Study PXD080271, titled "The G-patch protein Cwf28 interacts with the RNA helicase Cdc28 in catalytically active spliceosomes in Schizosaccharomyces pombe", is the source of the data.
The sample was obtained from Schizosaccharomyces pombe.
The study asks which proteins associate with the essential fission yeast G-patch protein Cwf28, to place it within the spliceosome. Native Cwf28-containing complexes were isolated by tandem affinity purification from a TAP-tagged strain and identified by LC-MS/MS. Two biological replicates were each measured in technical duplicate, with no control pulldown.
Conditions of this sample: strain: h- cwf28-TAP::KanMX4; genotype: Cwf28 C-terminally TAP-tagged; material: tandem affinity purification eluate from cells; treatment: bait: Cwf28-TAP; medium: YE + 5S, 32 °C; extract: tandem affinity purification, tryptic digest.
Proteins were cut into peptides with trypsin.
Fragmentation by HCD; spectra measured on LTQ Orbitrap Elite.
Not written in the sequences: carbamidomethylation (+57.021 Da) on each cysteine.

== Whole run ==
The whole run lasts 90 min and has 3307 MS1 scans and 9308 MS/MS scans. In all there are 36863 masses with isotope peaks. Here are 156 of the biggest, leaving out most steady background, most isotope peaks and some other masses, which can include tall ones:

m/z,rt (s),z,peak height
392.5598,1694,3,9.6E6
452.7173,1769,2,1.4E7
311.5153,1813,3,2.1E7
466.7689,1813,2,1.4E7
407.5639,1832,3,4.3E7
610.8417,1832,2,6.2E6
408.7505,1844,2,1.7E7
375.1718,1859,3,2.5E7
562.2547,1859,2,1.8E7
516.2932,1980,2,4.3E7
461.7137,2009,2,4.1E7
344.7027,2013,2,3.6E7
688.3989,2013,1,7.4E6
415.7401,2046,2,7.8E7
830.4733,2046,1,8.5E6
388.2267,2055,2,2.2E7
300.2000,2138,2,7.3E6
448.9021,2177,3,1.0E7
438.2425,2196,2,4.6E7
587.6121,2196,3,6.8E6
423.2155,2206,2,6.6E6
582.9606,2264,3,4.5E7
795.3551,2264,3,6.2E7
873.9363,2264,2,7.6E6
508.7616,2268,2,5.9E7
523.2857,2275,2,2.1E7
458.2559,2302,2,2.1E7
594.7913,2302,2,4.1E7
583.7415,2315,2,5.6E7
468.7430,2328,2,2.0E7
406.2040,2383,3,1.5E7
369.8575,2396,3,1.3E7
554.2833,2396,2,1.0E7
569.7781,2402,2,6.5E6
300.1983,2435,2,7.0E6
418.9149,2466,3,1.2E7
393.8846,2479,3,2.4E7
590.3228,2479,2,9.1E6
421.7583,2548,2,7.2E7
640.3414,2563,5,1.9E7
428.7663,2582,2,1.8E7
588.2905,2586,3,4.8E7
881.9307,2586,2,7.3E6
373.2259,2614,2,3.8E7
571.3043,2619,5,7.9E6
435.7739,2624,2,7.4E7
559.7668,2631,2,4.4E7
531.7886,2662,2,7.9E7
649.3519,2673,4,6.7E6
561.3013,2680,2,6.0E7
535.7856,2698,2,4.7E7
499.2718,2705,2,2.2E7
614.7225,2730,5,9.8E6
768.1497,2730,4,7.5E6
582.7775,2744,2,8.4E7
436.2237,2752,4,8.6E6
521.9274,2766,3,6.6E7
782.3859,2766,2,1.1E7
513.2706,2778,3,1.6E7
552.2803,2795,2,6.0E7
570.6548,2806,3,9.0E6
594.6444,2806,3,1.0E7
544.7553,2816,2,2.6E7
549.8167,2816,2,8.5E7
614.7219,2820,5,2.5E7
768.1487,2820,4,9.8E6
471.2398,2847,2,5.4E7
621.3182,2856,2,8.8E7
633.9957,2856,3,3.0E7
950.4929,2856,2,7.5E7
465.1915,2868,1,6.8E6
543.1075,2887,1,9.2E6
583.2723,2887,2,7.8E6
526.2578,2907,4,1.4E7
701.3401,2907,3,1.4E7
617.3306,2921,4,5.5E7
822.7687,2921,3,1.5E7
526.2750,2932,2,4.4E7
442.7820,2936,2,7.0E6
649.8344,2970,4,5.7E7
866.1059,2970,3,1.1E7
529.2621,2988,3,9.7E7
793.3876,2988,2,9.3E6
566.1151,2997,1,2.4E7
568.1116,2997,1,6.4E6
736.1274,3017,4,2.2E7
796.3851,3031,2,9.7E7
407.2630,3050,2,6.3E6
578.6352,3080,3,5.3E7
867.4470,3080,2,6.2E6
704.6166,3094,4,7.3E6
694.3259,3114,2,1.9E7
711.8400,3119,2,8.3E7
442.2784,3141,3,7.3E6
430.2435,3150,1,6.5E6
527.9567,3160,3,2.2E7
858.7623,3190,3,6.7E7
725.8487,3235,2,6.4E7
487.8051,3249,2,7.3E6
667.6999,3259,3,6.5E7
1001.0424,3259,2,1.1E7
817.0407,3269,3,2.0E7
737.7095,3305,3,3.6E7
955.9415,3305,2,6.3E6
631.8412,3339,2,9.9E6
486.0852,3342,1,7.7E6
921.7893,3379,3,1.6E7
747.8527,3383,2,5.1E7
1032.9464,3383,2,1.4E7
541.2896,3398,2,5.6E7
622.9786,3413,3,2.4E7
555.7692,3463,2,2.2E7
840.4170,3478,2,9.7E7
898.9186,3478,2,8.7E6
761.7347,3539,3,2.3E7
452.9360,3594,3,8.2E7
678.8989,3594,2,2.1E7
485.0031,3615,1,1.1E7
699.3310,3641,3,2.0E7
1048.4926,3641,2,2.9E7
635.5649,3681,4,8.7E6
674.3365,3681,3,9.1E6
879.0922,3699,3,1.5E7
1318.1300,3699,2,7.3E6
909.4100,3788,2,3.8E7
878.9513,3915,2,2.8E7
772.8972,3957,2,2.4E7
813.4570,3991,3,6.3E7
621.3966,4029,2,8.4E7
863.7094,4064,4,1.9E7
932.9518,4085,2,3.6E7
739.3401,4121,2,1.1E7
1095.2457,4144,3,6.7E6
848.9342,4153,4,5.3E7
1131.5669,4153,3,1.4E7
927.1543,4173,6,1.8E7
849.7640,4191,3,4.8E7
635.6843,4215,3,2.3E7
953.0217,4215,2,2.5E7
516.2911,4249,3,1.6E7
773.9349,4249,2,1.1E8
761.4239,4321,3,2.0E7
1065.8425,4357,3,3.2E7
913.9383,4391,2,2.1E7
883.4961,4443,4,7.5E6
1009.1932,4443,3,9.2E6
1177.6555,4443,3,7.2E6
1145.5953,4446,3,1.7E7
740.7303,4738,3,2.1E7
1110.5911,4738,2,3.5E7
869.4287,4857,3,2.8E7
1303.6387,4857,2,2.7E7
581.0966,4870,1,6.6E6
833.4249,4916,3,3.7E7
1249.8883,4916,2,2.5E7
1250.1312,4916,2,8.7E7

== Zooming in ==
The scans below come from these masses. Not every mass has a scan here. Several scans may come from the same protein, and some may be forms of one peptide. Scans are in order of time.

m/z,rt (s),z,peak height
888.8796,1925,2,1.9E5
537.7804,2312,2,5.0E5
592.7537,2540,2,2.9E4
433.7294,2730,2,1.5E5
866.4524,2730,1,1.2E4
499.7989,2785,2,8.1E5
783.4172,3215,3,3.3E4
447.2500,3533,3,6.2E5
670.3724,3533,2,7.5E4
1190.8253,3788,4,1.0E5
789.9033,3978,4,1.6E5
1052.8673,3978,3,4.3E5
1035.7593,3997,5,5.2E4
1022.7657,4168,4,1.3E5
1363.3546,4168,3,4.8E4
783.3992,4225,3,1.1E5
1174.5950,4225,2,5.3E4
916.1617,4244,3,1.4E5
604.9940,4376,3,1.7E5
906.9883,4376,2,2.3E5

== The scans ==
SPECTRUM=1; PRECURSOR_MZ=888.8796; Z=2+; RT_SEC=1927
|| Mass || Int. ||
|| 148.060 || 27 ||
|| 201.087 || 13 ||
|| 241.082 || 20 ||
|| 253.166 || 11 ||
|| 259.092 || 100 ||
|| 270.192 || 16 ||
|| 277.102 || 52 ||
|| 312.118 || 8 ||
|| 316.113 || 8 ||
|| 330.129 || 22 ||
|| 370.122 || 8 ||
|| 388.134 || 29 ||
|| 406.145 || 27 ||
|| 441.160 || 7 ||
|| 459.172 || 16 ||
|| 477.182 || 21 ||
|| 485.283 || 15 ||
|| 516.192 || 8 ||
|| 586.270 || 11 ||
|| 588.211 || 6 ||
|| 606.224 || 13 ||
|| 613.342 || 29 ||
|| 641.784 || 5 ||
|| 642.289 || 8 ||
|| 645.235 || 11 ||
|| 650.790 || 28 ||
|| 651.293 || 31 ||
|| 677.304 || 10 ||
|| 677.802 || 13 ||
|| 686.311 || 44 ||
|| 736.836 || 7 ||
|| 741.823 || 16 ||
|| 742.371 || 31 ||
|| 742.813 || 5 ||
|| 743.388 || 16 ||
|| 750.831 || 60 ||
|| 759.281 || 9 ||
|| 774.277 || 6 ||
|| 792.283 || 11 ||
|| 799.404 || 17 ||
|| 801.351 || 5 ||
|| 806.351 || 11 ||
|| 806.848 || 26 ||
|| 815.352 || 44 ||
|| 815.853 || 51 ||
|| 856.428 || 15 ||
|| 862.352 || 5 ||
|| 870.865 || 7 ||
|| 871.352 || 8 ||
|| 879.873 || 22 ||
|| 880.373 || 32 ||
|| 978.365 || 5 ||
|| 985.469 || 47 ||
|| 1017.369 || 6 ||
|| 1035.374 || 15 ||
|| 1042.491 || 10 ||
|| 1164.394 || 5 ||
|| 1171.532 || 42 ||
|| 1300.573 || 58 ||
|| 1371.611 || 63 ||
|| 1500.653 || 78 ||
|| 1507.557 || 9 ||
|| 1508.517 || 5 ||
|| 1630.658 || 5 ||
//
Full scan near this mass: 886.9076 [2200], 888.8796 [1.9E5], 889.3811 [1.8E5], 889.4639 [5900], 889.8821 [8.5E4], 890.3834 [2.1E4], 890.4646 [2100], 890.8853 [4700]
Matches:
- LRSQQEGGEGEEAEEE (99%)
From: Small ribosomal subunit protein uS4B (rps902, O59675)
Labelled peaks: {"148.060": "y1 +E", "277.102": "y2 +E", "406.145": "y3 +E", "477.182": "y4 +A", "606.224": "y5 +E", "792.283": "y7 +GE", "1035.374": "y10 +GGE", "1507.557": "y14", "270.192": "b2 +LR", "485.283": "b4 +SQ", "613.342": "b5 +Q", "799.404": "b7 +EG", "856.428": "b8 +G", "985.469": "b9 +E", "1042.491": "b10 +G", "1171.532": "b11 +E", "586.270": "b11^2+", "1300.573": "b12 +E", "650.790": "b12^2+", "1371.611": "b13 +A", "686.311": "b13^2+", "1500.653": "b14 +E", "750.831": "b14^2+", "815.352": "b15^2+ +E", "259.092": "y2-18", "388.134": "y3-18", "459.172": "y4-18", "588.211": "y5-18", "774.277": "y7-18", "1017.369": "y10-18", "253.166": "b2-17", "641.784": "b12-18^2+", "677.304": "b13-18^2+", "677.802": "b13-17^2+", "741.823": "b14-18^2+", "806.351": "b15-18^2+", "879.873": "prec-18^2+", "880.373": "prec-17^2+", "201.087": "int EA", "312.118": "int EEA-18", "316.113": "int EGE", "330.129": "int EEA", "651.293": "b12^2+ isotope", "815.853": "b15^2+ isotope"}

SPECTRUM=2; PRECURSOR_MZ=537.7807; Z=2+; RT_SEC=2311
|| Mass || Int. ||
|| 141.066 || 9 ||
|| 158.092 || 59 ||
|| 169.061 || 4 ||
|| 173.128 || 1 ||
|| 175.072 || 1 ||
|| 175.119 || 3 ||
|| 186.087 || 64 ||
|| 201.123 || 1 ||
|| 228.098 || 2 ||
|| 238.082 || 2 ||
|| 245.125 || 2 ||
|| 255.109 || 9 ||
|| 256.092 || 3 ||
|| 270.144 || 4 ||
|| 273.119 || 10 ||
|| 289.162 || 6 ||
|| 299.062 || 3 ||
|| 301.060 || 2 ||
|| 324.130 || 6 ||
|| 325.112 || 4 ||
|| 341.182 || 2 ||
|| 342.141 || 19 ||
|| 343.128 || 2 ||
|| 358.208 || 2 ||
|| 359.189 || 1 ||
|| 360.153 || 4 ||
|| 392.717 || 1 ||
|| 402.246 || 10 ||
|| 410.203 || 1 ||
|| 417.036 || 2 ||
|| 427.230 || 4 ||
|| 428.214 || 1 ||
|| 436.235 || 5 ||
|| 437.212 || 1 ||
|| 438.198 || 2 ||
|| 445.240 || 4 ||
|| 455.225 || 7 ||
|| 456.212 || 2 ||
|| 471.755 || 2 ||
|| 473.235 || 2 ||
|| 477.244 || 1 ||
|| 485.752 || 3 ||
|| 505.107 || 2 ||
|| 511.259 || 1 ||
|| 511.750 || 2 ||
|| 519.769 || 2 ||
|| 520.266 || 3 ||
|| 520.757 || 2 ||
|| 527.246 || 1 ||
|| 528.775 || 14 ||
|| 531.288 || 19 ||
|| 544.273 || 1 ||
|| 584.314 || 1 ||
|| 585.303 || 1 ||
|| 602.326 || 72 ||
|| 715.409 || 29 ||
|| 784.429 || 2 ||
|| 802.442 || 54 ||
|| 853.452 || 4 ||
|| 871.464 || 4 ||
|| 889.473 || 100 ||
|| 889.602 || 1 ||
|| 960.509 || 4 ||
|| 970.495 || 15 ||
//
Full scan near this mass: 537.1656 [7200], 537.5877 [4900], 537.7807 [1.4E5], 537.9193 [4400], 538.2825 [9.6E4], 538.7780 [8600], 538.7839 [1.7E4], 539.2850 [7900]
Matches:
- NASSIAEINR (99%)
From: U2 small nuclear ribonucleoprotein A' (lea1, Q9USX8)
Labelled peaks: {"175.119": "y1 +R", "289.162": "y2 +N", "402.246": "y3 +I", "531.288": "y4 +E", "602.326": "y5 +A", "715.409": "y6 +I", "358.208": "y6^2+", "802.442": "y7 +S", "889.473": "y8 +S", "445.240": "y8^2+", "960.509": "y9 +A", "186.087": "b2 +NA", "273.119": "b3 +S", "360.153": "b4 +S", "473.235": "b5 +I", "544.273": "b6 +A", "584.314": "y5-18", "585.303": "y5-17", "784.429": "y7-18", "392.717": "y7-18^2+", "871.464": "y8-18", "436.235": "y8-18^2+", "471.755": "y9-18^2+", "169.061": "b2-17", "255.109": "b3-18", "256.092": "b3-17", "342.141": "b4-18", "343.128": "b4-17", "455.225": "b5-18", "456.212": "b5-17", "527.246": "b6-17", "158.092": "a2", "245.125": "a3", "528.775": "prec-18^2+", "173.128": "int SI-28", "175.072": "int SS", "201.123": "int SI", "359.189": "int ASSI", "428.214": "int AEIN"}

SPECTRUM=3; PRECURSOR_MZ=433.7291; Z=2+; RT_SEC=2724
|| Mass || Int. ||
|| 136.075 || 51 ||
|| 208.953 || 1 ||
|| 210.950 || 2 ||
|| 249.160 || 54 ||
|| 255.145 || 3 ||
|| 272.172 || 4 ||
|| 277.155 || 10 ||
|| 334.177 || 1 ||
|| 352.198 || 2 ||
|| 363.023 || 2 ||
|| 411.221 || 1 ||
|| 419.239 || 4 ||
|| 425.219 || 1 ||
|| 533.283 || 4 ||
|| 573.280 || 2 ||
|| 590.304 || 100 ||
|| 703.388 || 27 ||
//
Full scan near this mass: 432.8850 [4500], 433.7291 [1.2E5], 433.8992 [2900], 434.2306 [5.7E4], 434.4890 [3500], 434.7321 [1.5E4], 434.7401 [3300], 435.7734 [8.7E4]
Matches:
- YLGNFPR (99%)
From: U2 small nuclear ribonucleoprotein A' (lea1, Q9USX8)
Labelled peaks: {"272.172": "y2 +PR", "419.239": "y3 +F", "533.283": "y4 +N", "590.304": "y5 +G", "703.388": "y6 +L", "352.198": "y6^2+", "277.155": "b2 +YL", "334.177": "b3 +G", "255.145": "y2-17", "573.280": "y5-17", "249.160": "a2", "425.219": "prec-17^2+", "136.075": "Y immonium"}

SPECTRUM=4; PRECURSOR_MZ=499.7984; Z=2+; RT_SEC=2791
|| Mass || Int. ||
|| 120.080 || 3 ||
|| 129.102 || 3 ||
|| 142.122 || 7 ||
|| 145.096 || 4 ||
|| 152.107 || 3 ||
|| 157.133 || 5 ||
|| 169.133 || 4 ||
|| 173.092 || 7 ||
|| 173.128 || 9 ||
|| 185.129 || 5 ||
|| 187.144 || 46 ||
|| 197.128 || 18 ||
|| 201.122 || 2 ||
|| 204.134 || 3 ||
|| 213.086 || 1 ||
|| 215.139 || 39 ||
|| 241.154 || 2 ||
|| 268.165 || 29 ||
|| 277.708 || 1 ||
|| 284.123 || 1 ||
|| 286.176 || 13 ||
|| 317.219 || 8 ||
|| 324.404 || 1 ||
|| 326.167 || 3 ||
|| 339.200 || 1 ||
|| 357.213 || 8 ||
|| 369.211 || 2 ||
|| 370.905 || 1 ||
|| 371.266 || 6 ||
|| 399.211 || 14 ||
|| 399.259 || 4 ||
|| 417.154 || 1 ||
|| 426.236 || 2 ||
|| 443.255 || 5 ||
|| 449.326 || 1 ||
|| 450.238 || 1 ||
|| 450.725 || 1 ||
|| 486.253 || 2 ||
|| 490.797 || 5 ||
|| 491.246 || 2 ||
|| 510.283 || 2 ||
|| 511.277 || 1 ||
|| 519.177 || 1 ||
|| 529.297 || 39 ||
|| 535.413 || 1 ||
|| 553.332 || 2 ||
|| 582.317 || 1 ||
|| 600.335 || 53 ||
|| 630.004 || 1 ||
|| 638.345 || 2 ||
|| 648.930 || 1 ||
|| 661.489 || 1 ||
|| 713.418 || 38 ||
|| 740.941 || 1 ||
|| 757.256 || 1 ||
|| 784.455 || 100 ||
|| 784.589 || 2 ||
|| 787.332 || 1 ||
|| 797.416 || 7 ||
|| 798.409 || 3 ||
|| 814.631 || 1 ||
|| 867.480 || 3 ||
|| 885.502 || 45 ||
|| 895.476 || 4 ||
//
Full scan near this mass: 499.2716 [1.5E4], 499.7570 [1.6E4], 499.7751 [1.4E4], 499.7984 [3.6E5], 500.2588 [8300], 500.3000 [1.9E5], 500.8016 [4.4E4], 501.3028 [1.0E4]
Matches:
- ITAIAPDIGK (99%)
From: U2 small nuclear ribonucleoprotein A' (lea1, Q9USX8)
Labelled peaks: {"204.134": "y2 +GK", "317.219": "y3 +I", "529.297": "y5 +PD", "600.335": "y6 +A", "713.418": "y7 +I", "357.213": "y7^2+", "784.455": "y8 +A", "885.502": "y9 +T", "443.255": "y9^2+", "215.139": "b2 +IT", "286.176": "b3 +A", "399.259": "b4 +I", "129.102": "y1-18", "197.128": "b2-18", "268.165": "b3-18", "187.144": "a2", "371.266": "a4", "490.797": "prec-18^2+", "145.096": "int TA-28", "157.133": "int AI-28", "173.092": "int TA", "185.129": "int AI", "213.086": "int PD", "284.123": "int APD"}

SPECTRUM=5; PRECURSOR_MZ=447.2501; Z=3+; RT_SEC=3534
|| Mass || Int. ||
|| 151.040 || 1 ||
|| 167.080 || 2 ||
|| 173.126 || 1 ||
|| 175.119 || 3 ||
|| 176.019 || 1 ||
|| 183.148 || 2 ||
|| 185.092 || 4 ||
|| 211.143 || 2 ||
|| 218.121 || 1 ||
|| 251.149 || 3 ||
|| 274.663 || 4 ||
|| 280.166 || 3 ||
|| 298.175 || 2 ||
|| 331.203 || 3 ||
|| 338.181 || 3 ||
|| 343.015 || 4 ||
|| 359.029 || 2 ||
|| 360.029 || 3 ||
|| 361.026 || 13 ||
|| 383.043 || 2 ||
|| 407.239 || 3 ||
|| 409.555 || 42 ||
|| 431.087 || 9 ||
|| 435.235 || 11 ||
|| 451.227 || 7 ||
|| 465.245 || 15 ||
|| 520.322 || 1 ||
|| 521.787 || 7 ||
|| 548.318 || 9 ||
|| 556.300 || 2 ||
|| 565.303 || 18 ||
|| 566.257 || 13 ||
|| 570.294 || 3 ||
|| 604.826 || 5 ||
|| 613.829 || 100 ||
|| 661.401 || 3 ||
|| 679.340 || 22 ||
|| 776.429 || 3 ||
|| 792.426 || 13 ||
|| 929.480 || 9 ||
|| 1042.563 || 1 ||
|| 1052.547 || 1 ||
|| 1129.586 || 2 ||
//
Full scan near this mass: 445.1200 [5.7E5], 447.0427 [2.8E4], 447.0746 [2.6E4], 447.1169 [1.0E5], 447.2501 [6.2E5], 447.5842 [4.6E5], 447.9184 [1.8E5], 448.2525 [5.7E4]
Matches:
- IPSLHILDFER (99%)
From: U2 small nuclear ribonucleoprotein A' (lea1, Q9USX8)
Labelled peaks: {"175.119": "y1 +R", "451.227": "y3 +FE", "566.257": "y4 +D", "679.340": "y5 +L", "792.426": "y6 +I", "929.480": "y7 +H", "465.245": "y7^2+", "1042.563": "y8 +L", "521.787": "y8^2+", "1129.586": "y9 +S", "565.303": "y9^2+", "613.829": "y10^2+ +P", "409.555": "y10^3+", "211.143": "b2 +IP", "298.175": "b3 +S", "548.318": "b5 +LH", "274.663": "b5^2+", "661.401": "b6 +I", "331.203": "b6^2+", "556.300": "y9-18^2+", "604.826": "y10-18^2+", "280.166": "b3-18", "183.148": "a2", "520.322": "a5", "167.080": "int PS-18", "185.092": "int PS", "251.149": "int LH", "338.181": "int SLH", "435.235": "int PSLH"}

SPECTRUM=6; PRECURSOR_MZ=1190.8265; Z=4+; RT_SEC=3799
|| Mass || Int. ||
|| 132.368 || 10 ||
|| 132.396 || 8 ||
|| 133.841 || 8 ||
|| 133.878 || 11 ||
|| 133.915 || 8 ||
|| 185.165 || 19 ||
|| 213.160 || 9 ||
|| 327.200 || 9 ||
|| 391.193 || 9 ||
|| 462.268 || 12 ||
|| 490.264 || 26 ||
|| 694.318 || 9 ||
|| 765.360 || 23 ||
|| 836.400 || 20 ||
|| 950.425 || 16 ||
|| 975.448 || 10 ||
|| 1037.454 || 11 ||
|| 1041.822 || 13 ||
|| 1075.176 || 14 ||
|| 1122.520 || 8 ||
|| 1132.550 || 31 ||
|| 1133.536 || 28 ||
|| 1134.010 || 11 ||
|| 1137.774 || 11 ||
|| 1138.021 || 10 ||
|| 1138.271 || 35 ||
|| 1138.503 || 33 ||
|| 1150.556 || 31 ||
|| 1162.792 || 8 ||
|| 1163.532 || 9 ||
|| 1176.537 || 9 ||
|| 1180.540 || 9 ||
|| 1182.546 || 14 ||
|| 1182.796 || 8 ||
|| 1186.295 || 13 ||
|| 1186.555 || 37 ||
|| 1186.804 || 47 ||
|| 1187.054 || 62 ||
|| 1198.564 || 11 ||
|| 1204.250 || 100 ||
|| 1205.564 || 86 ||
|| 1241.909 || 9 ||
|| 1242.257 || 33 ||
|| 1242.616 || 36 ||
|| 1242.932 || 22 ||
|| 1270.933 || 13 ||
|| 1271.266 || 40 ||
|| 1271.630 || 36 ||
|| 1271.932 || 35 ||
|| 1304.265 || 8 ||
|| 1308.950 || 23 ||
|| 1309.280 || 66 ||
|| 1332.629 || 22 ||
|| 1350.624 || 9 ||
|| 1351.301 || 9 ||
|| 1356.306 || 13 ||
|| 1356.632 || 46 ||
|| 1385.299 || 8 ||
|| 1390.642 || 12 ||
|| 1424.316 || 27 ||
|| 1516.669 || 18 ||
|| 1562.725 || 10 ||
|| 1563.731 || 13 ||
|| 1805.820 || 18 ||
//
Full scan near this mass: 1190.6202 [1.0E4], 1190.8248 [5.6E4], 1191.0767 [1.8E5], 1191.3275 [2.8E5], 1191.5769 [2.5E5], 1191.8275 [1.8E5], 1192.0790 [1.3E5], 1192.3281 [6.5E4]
Matches: unidentified

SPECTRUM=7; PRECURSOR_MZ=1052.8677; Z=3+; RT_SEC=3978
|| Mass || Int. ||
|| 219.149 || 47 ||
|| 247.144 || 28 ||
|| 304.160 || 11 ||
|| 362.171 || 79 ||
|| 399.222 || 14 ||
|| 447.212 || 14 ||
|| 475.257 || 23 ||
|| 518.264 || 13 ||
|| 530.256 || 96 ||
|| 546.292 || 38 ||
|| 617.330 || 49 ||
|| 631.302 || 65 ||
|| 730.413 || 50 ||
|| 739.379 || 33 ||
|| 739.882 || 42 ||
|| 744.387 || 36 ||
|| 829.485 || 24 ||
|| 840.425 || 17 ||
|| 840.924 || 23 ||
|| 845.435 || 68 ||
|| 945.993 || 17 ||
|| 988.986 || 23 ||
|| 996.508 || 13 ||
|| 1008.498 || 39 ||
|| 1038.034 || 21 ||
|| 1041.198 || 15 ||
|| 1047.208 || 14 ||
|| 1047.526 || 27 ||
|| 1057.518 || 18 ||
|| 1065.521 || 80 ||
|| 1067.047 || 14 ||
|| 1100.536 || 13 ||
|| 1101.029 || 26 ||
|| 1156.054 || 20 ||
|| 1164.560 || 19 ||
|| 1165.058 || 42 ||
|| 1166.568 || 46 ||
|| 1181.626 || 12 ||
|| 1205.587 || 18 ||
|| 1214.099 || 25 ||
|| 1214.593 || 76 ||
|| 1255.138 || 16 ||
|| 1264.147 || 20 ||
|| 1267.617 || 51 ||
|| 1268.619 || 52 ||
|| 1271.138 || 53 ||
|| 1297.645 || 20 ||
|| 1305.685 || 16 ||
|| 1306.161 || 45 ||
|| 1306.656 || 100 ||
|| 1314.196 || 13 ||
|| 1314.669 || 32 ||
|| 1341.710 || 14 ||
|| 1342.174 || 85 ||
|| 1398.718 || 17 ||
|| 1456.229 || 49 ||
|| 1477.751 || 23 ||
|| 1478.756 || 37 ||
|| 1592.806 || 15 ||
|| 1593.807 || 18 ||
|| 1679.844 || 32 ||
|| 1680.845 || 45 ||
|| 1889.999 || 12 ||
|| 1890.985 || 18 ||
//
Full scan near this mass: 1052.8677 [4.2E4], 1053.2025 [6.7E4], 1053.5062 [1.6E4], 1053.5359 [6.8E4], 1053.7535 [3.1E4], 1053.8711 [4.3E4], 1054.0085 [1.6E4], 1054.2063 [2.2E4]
Matches:
- VFDLAALVQSHPEANSPITTGYTLTPEER (99%)
From: U2 small nuclear ribonucleoprotein A' (lea1, Q9USX8)
Labelled peaks: {"304.160": "y2 +ER", "530.256": "y4 +PE", "631.302": "y5 +T", "744.387": "y6 +L", "845.435": "y7 +T", "1008.498": "y8 +Y", "1065.521": "y9 +G", "1166.568": "y10 +T", "1267.617": "y11 +T", "1477.751": "y13 +PI", "739.379": "y13^2+", "1100.536": "y20^2+", "1164.560": "y21^2+ +Q", "1214.099": "y22^2+ +V", "1306.161": "y24^2+ +AL", "247.144": "b2 +VF", "362.171": "b3 +D", "475.257": "b4 +L", "546.292": "b5 +A", "617.330": "b6 +A", "730.413": "b7 +L", "829.485": "b8 +V", "1181.626": "b11 +QSH", "1478.756": "b14 +PEA", "739.882": "b14^2+", "1592.806": "b15 +N", "1679.844": "b16 +S", "840.425": "b16^2+", "1156.054": "y21-17^2+", "1205.587": "y22-17^2+", "1297.645": "y24-17^2+", "1038.034": "b20-17^2+", "1255.138": "b24-17^2+", "219.149": "a2", "399.222": "int SPIT", "840.924": "b16^2+ isotope", "1101.029": "y20^2+ isotope", "1165.058": "y21^2+ isotope", "1268.619": "y11 isotope", "1306.656": "y24^2+ isotope", "1593.807": "b15 isotope", "1680.845": "b16 isotope"}

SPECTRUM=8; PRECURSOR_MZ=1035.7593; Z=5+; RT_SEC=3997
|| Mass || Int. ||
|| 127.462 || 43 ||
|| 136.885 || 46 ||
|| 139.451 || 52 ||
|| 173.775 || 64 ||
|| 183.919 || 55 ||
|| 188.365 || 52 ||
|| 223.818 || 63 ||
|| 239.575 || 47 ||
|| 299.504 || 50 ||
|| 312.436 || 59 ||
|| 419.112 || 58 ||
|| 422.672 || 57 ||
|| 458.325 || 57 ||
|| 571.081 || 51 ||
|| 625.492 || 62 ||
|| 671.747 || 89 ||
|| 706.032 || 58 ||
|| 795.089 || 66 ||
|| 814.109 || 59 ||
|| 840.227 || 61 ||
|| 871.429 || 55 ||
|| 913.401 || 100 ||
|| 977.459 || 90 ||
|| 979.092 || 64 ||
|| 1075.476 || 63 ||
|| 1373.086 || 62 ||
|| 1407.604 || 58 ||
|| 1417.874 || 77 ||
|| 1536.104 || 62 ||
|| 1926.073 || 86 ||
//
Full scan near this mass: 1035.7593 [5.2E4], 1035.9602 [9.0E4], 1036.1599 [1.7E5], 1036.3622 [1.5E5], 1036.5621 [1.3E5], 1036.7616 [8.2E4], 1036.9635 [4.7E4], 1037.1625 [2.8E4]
Matches: none found

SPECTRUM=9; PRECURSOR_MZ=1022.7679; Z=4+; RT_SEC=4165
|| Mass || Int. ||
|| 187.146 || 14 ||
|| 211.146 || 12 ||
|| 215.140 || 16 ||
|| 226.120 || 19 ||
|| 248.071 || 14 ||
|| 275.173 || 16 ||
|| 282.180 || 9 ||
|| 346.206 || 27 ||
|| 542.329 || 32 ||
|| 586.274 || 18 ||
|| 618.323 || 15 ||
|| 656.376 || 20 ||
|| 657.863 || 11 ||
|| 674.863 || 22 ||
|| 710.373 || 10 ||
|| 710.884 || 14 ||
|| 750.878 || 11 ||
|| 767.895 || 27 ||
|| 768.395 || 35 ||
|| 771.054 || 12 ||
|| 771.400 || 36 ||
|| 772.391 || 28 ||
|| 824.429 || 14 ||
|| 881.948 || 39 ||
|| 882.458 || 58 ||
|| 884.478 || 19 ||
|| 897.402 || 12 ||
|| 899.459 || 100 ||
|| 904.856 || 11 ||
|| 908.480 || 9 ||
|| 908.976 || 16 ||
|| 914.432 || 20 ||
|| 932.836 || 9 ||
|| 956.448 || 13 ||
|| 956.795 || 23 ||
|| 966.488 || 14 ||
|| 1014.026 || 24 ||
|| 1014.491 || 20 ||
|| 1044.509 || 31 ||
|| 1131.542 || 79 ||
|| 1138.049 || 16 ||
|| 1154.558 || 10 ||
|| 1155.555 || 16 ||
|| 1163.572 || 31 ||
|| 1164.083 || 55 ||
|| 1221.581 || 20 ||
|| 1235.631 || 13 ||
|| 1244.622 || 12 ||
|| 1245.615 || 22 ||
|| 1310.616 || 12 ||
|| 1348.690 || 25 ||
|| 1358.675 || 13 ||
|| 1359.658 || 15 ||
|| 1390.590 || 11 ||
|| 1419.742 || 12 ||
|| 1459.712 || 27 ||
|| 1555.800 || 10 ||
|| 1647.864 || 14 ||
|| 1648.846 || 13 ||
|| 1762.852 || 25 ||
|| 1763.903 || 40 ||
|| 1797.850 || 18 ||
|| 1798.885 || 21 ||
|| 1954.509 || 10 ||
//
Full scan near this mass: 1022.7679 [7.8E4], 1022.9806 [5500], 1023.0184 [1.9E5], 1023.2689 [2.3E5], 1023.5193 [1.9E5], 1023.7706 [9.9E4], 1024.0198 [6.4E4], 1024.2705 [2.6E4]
Matches:
- TLSLAQNHLQEIADLDPLASCPQLTNLSCIDNPVAQK (99%)
From: U2 small nuclear ribonucleoprotein A' (lea1, Q9USX8)
Labelled peaks: {"275.173": "y2 +QK", "346.206": "y3 +A", "542.329": "y5 +PV", "656.376": "y6 +N", "771.400": "y7 +D", "884.478": "y8 +I", "1044.509": "y9 +C", "1131.542": "y10 +S", "1244.622": "y11 +L", "1358.675": "y12 +N", "1459.712": "y13 +T", "899.459": "y16^2+ +PQL", "1163.572": "y21^2+", "215.140": "b2 +TL", "1235.631": "b11", "618.323": "b11^2+", "674.863": "b12^2+ +I", "1419.742": "b13 +A", "710.373": "b13^2+", "767.895": "b14^2+ +D", "1647.864": "b15 +L", "824.429": "b15^2+", "881.948": "b16^2+ +D", "1014.491": "y18-17^2+", "1154.558": "y21-18^2+", "1014.026": "b19-17^2+", "187.146": "a2", "226.120": "int PQ", "282.180": "int PLA", "768.395": "b14^2+ isotope", "1164.083": "y21^2+ isotope"}

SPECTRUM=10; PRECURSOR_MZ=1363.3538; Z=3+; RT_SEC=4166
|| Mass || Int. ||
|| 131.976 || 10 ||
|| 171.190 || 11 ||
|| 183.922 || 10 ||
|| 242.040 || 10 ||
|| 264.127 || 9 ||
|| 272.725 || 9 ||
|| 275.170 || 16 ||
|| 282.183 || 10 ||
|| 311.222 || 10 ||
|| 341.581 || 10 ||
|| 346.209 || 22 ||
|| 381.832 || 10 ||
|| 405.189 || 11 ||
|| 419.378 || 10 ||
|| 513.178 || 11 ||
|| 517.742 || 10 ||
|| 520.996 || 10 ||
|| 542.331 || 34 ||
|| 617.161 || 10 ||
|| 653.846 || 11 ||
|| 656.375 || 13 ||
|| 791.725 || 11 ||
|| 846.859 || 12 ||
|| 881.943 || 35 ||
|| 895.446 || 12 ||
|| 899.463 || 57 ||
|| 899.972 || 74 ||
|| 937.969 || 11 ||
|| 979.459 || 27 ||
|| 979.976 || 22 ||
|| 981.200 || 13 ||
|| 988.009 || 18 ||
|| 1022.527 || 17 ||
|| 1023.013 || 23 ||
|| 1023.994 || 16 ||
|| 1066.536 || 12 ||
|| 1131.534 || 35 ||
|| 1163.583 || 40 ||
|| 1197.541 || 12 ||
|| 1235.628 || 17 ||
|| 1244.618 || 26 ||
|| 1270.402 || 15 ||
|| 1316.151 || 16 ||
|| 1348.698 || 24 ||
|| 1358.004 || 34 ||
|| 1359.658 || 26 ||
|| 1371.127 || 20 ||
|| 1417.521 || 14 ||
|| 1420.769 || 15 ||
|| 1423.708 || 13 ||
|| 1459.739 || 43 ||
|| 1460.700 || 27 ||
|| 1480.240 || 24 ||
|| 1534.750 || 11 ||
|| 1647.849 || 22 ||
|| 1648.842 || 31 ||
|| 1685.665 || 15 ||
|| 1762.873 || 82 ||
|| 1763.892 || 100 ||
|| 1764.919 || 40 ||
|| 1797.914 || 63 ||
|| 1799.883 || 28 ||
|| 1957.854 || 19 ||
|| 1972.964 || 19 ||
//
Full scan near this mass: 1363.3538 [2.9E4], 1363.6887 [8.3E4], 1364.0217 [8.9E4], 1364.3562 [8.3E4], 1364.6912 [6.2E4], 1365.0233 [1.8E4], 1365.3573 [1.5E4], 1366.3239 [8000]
The same neutral mass as scan 9, in a different charge state and at about the same time. Shared peaks include that scan's y3, y5, y6, y10, y11, y13, y16^2+ and y21^2+.
Matches:
- TLSLAQNHLQEIADLDPLASCPQLTNLSCIDNPVAQK (90%)
From: U2 small nuclear ribonucleoprotein A' (lea1, Q9USX8)
Labelled peaks: {"275.170": "y2 +QK", "346.209": "y3 +A", "542.331": "y5 +PV", "656.375": "y6 +N", "1131.534": "y10", "1244.618": "y11 +L", "1459.739": "y13 +TN", "1797.914": "y16 +PQL", "899.463": "y16^2+", "979.459": "y17^2+ +C", "1023.013": "y18^2+ +S", "1163.583": "y21^2+ +PLA", "1235.628": "b11", "1348.698": "b12 +I", "1534.750": "b14 +AD", "1647.849": "b15 +L", "1762.873": "b16 +D", "881.943": "b16^2+", "1022.527": "b19^2+ +PLA", "899.972": "y16^2+ isotope", "1648.842": "b15 isotope"}

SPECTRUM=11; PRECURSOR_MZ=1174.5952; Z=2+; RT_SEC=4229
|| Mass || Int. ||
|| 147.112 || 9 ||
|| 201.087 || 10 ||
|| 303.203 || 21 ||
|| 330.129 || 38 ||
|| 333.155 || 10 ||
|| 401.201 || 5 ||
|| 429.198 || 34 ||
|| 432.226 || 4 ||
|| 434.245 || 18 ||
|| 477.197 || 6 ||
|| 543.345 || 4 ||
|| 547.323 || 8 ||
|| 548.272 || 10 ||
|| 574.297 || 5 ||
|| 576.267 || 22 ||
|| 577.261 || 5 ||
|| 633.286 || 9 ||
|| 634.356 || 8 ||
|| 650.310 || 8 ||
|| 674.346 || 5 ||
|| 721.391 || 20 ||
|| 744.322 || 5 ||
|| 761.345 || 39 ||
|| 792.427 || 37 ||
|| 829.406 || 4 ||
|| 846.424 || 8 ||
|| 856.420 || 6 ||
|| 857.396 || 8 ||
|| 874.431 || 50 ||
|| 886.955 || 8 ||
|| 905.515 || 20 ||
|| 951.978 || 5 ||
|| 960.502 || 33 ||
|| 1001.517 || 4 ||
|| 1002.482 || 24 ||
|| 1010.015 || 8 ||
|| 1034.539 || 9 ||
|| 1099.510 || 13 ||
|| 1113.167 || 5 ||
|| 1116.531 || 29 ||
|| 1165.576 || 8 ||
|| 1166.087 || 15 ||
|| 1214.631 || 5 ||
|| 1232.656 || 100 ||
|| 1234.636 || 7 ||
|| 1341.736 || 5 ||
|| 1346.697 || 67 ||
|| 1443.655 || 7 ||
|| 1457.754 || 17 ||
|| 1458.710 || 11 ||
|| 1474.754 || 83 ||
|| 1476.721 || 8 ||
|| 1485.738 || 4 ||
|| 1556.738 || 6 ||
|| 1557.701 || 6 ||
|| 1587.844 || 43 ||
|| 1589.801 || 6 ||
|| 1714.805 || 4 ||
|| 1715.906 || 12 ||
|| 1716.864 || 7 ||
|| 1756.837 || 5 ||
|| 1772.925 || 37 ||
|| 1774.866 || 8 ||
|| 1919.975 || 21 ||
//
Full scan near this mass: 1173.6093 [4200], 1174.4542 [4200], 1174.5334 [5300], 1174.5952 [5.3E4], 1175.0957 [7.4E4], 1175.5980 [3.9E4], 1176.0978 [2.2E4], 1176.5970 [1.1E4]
Matches:
- AEEVFGQIQNPTEIASSIMGVK (99%)
From: U2 small nuclear ribonucleoprotein A' (lea1, Q9USX8)
Labelled peaks: {"147.112": "y1 +K", "303.203": "y3 +GV", "434.245": "y4 +M", "547.323": "y5 +I", "634.356": "y6 +S", "721.391": "y7 +S", "792.427": "y8 +A", "905.515": "y9 +I", "1034.539": "y10 +E", "1232.656": "y12 +PT", "1346.697": "y13 +N", "1474.754": "y14 +Q", "1587.844": "y15 +I", "1715.906": "y16 +Q", "1772.925": "y17 +G", "886.955": "y17^2+", "1919.975": "y18 +F", "960.502": "y18^2+", "1010.015": "y19^2+ +V", "201.087": "b2 +AE", "330.129": "b3 +E", "429.198": "b4 +V", "576.267": "b5 +F", "633.286": "b6 +G", "761.345": "b7 +Q", "874.431": "b8 +I", "1002.482": "b9 +Q", "1116.531": "b10 +N", "1443.655": "b13 +PTE", "1556.738": "b14 +I", "1714.805": "b16 +AS", "1214.631": "y12-18", "1457.754": "y14-17", "951.978": "y18-17^2+", "1001.517": "y19-17^2+", "744.322": "b7-17", "856.420": "b8-18", "857.396": "b8-17", "1099.510": "b10-17", "401.201": "a4", "548.272": "a5", "1165.576": "prec-18^2+", "1166.087": "prec-17^2+", "333.155": "int FGQ", "432.226": "int VFGQ"}

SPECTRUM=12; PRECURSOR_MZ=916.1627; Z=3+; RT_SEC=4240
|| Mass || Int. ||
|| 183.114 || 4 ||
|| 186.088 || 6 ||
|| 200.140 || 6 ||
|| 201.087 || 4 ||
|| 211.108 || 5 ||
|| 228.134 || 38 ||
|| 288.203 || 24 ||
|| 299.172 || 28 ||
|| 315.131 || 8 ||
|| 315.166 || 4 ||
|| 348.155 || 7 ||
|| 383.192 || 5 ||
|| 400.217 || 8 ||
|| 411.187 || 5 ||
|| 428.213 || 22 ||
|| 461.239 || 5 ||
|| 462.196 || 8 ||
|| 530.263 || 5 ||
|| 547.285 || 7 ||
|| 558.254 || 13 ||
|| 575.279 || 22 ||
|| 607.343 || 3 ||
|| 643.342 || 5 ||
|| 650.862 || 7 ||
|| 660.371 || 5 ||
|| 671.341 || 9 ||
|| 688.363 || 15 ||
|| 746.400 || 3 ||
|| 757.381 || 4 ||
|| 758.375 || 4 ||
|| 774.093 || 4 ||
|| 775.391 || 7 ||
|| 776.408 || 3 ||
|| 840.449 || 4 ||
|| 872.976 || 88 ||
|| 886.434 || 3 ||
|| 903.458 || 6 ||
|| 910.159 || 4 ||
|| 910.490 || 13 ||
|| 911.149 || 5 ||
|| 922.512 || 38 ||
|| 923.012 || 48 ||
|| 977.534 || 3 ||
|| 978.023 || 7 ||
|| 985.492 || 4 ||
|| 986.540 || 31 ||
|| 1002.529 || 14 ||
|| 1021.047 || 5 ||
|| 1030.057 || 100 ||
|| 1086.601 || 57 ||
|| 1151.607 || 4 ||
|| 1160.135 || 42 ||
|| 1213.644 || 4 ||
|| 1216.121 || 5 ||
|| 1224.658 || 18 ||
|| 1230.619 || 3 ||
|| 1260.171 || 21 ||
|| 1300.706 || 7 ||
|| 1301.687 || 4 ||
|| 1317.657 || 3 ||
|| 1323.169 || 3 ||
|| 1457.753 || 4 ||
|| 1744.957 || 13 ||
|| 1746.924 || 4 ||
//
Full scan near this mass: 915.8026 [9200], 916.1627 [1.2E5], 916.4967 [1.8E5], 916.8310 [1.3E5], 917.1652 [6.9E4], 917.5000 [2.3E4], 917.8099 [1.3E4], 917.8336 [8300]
Matches:
- LNAEFLSQVPSFISPLKETELDLR (98%)
From: U2 small nuclear ribonucleoprotein A' (lea1, Q9USX8)
Labelled peaks: {"288.203": "y2 +LR", "746.400": "y6", "607.343": "y10^2+", "1300.706": "y11 +S", "650.862": "y11^2+", "1744.957": "y15", "872.976": "y15^2+", "922.512": "y16^2+ +V", "986.540": "y17^2+ +Q", "1030.057": "y18^2+ +S", "1086.601": "y19^2+ +L", "1160.135": "y20^2+ +F", "1224.658": "y21^2+ +E", "1260.171": "y22^2+ +A", "840.449": "y22^3+", "228.134": "b2 +LN", "299.172": "b3 +A", "428.213": "b4 +E", "575.279": "b5 +F", "688.363": "b6 +L", "775.391": "b7 +S", "903.458": "b8 +Q", "1002.529": "b9 +V", "977.534": "y17-18^2+", "978.023": "y17-17^2+", "1021.047": "y18-18^2+", "211.108": "b2-17", "411.187": "b4-17", "558.254": "b5-17", "671.341": "b6-17", "757.381": "b7-18", "758.375": "b7-17", "886.434": "b8-17", "985.492": "b9-17", "200.140": "a2", "400.217": "a4", "547.285": "a5", "660.371": "a6", "910.159": "prec-18^3+", "910.490": "prec-17^3+", "186.088": "int NA", "201.087": "int AE", "315.131": "int NAE", "315.166": "int SQV", "348.155": "int AEF", "461.239": "int AEFL", "462.196": "int NAEF", "923.012": "y16^2+ isotope"}

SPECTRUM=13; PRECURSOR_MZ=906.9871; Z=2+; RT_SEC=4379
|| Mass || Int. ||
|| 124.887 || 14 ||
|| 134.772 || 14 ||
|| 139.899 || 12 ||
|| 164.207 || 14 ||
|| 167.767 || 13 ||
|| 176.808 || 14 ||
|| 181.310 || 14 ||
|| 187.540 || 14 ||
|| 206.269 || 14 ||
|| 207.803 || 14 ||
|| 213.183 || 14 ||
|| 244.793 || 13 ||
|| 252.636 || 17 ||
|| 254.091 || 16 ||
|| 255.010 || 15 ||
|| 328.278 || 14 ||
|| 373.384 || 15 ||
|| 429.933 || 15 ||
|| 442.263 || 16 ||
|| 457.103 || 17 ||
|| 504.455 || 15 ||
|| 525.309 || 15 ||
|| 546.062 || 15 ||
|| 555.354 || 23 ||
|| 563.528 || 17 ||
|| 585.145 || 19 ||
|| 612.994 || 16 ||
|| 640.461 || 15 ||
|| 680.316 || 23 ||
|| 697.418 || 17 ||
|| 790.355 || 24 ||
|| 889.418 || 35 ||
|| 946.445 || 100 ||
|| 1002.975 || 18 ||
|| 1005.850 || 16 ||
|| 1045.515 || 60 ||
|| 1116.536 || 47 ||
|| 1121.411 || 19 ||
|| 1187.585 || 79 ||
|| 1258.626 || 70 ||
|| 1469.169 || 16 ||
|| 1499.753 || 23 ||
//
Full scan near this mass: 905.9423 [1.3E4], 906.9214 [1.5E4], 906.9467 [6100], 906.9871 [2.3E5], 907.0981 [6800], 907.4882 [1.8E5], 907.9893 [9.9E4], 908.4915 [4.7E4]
Matches:
- VTLGALAAAVGVGYYMTR (99%)
From: Uncharacterized protein C1393.12 (SPCC1393.12, O94724)
Labelled peaks: {"790.355": "y6", "889.418": "y7 +V", "946.445": "y8 +G", "1045.515": "y9 +V", "1116.536": "y10 +A", "1187.585": "y11 +A", "1258.626": "y12 +A", "1499.753": "y15 +GAL", "442.263": "b5", "555.354": "b6 +L", "697.418": "b8 +AA"}

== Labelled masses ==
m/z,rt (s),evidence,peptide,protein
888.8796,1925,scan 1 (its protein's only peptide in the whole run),LRSQQEGGEGEEAEEE,rps902 (rests on one peptide)
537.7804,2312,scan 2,NASSIAEINR,lea1
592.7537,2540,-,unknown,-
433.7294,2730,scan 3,YLGNFPR,lea1
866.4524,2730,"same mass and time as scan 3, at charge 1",YLGNFPR,lea1
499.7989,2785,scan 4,ITAIAPDIGK,lea1
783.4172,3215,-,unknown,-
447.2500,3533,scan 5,IPSLHILDFER,lea1
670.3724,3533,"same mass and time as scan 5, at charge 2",IPSLHILDFER,lea1
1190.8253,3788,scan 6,unknown,-
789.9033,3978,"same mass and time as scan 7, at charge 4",VFDLAALVQSHPEANSPITTGYTLTPEER,lea1
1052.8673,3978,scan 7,VFDLAALVQSHPEANSPITTGYTLTPEER,lea1
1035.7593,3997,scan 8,unknown,-
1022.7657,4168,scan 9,TLSLAQNHLQEIADLDPLASCPQLTNLSCIDNPVAQK,lea1
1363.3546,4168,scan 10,TLSLAQNHLQEIADLDPLASCPQLTNLSCIDNPVAQK,lea1
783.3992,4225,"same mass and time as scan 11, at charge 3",AEEVFGQIQNPTEIASSIMGVK,lea1
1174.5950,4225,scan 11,AEEVFGQIQNPTEIASSIMGVK,lea1
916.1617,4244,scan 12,LNAEFLSQVPSFISPLKETELDLR,lea1
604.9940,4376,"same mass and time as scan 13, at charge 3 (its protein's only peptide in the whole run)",VTLGALAAAVGVGYYMTR,SPCC1393.12 (rests on one peptide)
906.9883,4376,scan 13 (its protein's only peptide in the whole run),VTLGALAAAVGVGYYMTR,SPCC1393.12 (rests on one peptide)

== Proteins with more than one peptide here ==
- Scans 2, 3, 4, 5, 7, 9, 10, 11 and 12: 8 peptides of U2 small nuclear ribonucleoprotein A' (lea1, Q9USX8). These scans cover residues 3-26, 55-61, 75-84, 91-127, 138-148, 157-178, 181-209 and 218-227 of its 239 residues.